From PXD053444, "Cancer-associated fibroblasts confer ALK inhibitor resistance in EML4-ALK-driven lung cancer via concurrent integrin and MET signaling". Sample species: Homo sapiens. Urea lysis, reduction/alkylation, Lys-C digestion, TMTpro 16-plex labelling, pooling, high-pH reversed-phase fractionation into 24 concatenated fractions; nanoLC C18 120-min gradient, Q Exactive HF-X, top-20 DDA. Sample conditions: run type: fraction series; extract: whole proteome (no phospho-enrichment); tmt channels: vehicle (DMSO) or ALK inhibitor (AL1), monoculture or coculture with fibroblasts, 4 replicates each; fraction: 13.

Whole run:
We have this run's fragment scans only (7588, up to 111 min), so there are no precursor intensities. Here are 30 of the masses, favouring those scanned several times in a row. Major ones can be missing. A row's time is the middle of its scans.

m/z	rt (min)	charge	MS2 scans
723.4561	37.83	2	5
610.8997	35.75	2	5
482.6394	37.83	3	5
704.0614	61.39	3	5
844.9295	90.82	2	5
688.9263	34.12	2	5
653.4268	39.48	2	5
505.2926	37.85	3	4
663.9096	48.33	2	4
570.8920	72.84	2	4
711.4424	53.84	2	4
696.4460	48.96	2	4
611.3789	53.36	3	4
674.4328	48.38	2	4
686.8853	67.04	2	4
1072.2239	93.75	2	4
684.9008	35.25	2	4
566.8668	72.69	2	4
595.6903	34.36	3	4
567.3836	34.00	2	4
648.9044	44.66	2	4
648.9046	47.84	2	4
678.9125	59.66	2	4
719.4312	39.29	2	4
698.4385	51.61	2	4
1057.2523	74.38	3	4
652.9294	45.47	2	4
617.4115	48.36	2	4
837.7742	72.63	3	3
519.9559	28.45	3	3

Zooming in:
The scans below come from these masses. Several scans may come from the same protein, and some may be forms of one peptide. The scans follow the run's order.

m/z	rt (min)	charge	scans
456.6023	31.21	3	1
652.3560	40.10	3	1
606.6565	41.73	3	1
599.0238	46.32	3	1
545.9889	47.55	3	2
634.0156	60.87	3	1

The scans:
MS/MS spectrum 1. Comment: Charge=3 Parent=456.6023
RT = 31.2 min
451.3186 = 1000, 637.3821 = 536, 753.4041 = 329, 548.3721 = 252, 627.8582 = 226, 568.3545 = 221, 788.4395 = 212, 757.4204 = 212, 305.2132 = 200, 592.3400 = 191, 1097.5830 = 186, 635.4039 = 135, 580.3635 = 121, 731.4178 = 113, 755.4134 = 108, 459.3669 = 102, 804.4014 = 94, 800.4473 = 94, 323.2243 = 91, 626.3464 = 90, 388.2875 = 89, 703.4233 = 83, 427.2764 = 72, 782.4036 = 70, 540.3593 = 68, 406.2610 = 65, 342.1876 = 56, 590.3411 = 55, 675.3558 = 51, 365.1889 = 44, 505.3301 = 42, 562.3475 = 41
Proposed peptide: LANRLYGEK[TMTpro] (0.99)
From: Leukocyte elastase inhibitor (SERPINB1, P30740)
Peak labels: {"y1": 451.3186, "y2": 580.3635, "y3": 637.3821, "y4": 800.4473, "y7 2+": 592.3400, "y8 2+": 627.8582, "b5": 568.3545, "b6": 731.4178, "b7": 788.4395, "y2-H2O": 562.3475, "a5": 540.3593, "a6": 703.4233, "internal ANR": 342.1876, "whole tag": 305.2132}

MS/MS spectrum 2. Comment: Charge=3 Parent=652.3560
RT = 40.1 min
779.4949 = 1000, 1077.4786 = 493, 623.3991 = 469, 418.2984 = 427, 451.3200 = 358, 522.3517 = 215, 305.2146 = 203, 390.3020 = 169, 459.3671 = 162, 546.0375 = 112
Proposed peptide: [TMTpro]-LPC[Carbamidomethyl]RDDDGVTAK[TMTpro] (0.90)
From: ARF GTPase-activating protein GIT1 (GIT1, Q9Y2X7)
Peak labels: {"y1": 451.3200, "y2": 522.3517, "y3": 623.3991, "y5": 779.4949, "b1": 418.2984, "a1": 390.3020, "whole tag": 305.2146}

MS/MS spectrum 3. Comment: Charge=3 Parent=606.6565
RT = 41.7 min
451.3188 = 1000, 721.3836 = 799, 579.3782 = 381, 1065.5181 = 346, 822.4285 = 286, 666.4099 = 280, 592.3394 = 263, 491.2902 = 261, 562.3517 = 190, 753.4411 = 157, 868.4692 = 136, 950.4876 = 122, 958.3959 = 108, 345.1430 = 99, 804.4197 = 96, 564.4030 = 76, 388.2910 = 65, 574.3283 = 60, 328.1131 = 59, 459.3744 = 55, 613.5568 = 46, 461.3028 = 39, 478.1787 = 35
Proposed peptide: [TMTpro]-WTETQDSSQK[TMTpro] (0.99)
From: Nicotinamide/nicotinic acid mononucleotide adenylyltransferase 1 (NMNAT1, Q9HAN9)
Peak labels: {"y1": 451.3188, "y2": 579.3782, "y3": 666.4099, "y4": 753.4411, "y5": 868.4692, "b1": 491.2902, "b2": 592.3394, "b3": 721.3836, "b4": 822.4285, "b5": 950.4876, "b6": 1065.5181, "y2-NH3": 562.3517, "b2-H2O": 574.3283, "b4-H2O": 804.4197}

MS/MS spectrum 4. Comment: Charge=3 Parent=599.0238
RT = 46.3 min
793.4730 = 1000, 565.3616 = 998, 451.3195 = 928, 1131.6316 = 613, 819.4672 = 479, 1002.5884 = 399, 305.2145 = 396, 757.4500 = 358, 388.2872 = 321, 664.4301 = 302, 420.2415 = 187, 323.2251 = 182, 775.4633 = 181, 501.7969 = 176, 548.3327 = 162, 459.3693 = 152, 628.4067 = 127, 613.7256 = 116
Proposed peptide: [TMTpro]-LRAELDEVNK[TMTpro] (0.99)
From: Lamin-B2 (LMNB2, Q03252)
Peak labels: {"y1": 451.3195, "y2": 565.3616, "y3": 664.4301, "y4": 793.4730, "b3 2+": 323.2251, "b6": 1002.5884, "b6 2+": 501.7969, "b7": 1131.6316, "y2-NH3": 548.3327, "y4-H2O": 775.4633, "b3-NH3": 628.4067, "b4-NH3": 757.4500, "whole tag": 305.2145}

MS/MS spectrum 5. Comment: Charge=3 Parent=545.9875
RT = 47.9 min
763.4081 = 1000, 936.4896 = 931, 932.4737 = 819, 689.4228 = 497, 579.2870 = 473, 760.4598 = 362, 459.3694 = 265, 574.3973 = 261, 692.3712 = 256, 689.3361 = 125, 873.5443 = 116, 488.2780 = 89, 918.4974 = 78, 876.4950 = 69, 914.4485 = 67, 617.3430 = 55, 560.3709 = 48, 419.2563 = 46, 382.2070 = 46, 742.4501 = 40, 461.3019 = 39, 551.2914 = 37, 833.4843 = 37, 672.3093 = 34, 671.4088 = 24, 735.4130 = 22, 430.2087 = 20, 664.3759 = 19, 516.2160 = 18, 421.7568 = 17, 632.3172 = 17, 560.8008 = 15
Proposed peptide: none found

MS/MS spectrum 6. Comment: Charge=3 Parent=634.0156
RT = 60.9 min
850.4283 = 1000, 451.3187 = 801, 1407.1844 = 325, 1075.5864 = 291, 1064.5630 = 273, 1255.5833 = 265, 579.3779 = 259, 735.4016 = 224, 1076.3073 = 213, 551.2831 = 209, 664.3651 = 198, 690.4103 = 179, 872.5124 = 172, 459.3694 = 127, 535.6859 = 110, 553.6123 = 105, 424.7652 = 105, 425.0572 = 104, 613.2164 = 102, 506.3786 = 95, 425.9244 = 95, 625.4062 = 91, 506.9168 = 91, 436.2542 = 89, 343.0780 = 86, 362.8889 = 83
Proposed peptide: [TMTpro]-MDLADLTEQQK[TMTpro] (0.99)
From: Mitochondrial ribosome-associated GTPase 1 (MTG1, Q9BT17)
Peak labels: {"y1": 451.3187, "y2": 579.3779, "b1": 436.2542, "b2": 551.2831, "b3": 664.3651, "b4": 735.4016, "b5": 850.4283, "b7": 1064.5630, "y3-NH3": 690.4103}

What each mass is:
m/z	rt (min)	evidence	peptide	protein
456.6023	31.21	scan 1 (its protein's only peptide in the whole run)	LANRLYGEK[TMTpro]	SERPINB1 (rests on one peptide)
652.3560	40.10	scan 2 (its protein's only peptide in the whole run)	[TMTpro]-LPC[Carbamidomethyl]RDDDGVTAK[TMTpro]	GIT1 (rests on one peptide)
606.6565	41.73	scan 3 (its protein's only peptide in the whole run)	[TMTpro]-WTETQDSSQK[TMTpro]	NMNAT1 (rests on one peptide)
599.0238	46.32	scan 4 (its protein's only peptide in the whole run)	[TMTpro]-LRAELDEVNK[TMTpro]	LMNB2 (rests on one peptide)
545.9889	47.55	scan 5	unassigned	-
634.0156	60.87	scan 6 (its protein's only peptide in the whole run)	[TMTpro]-MDLADLTEQQK[TMTpro]	MTG1 (rests on one peptide)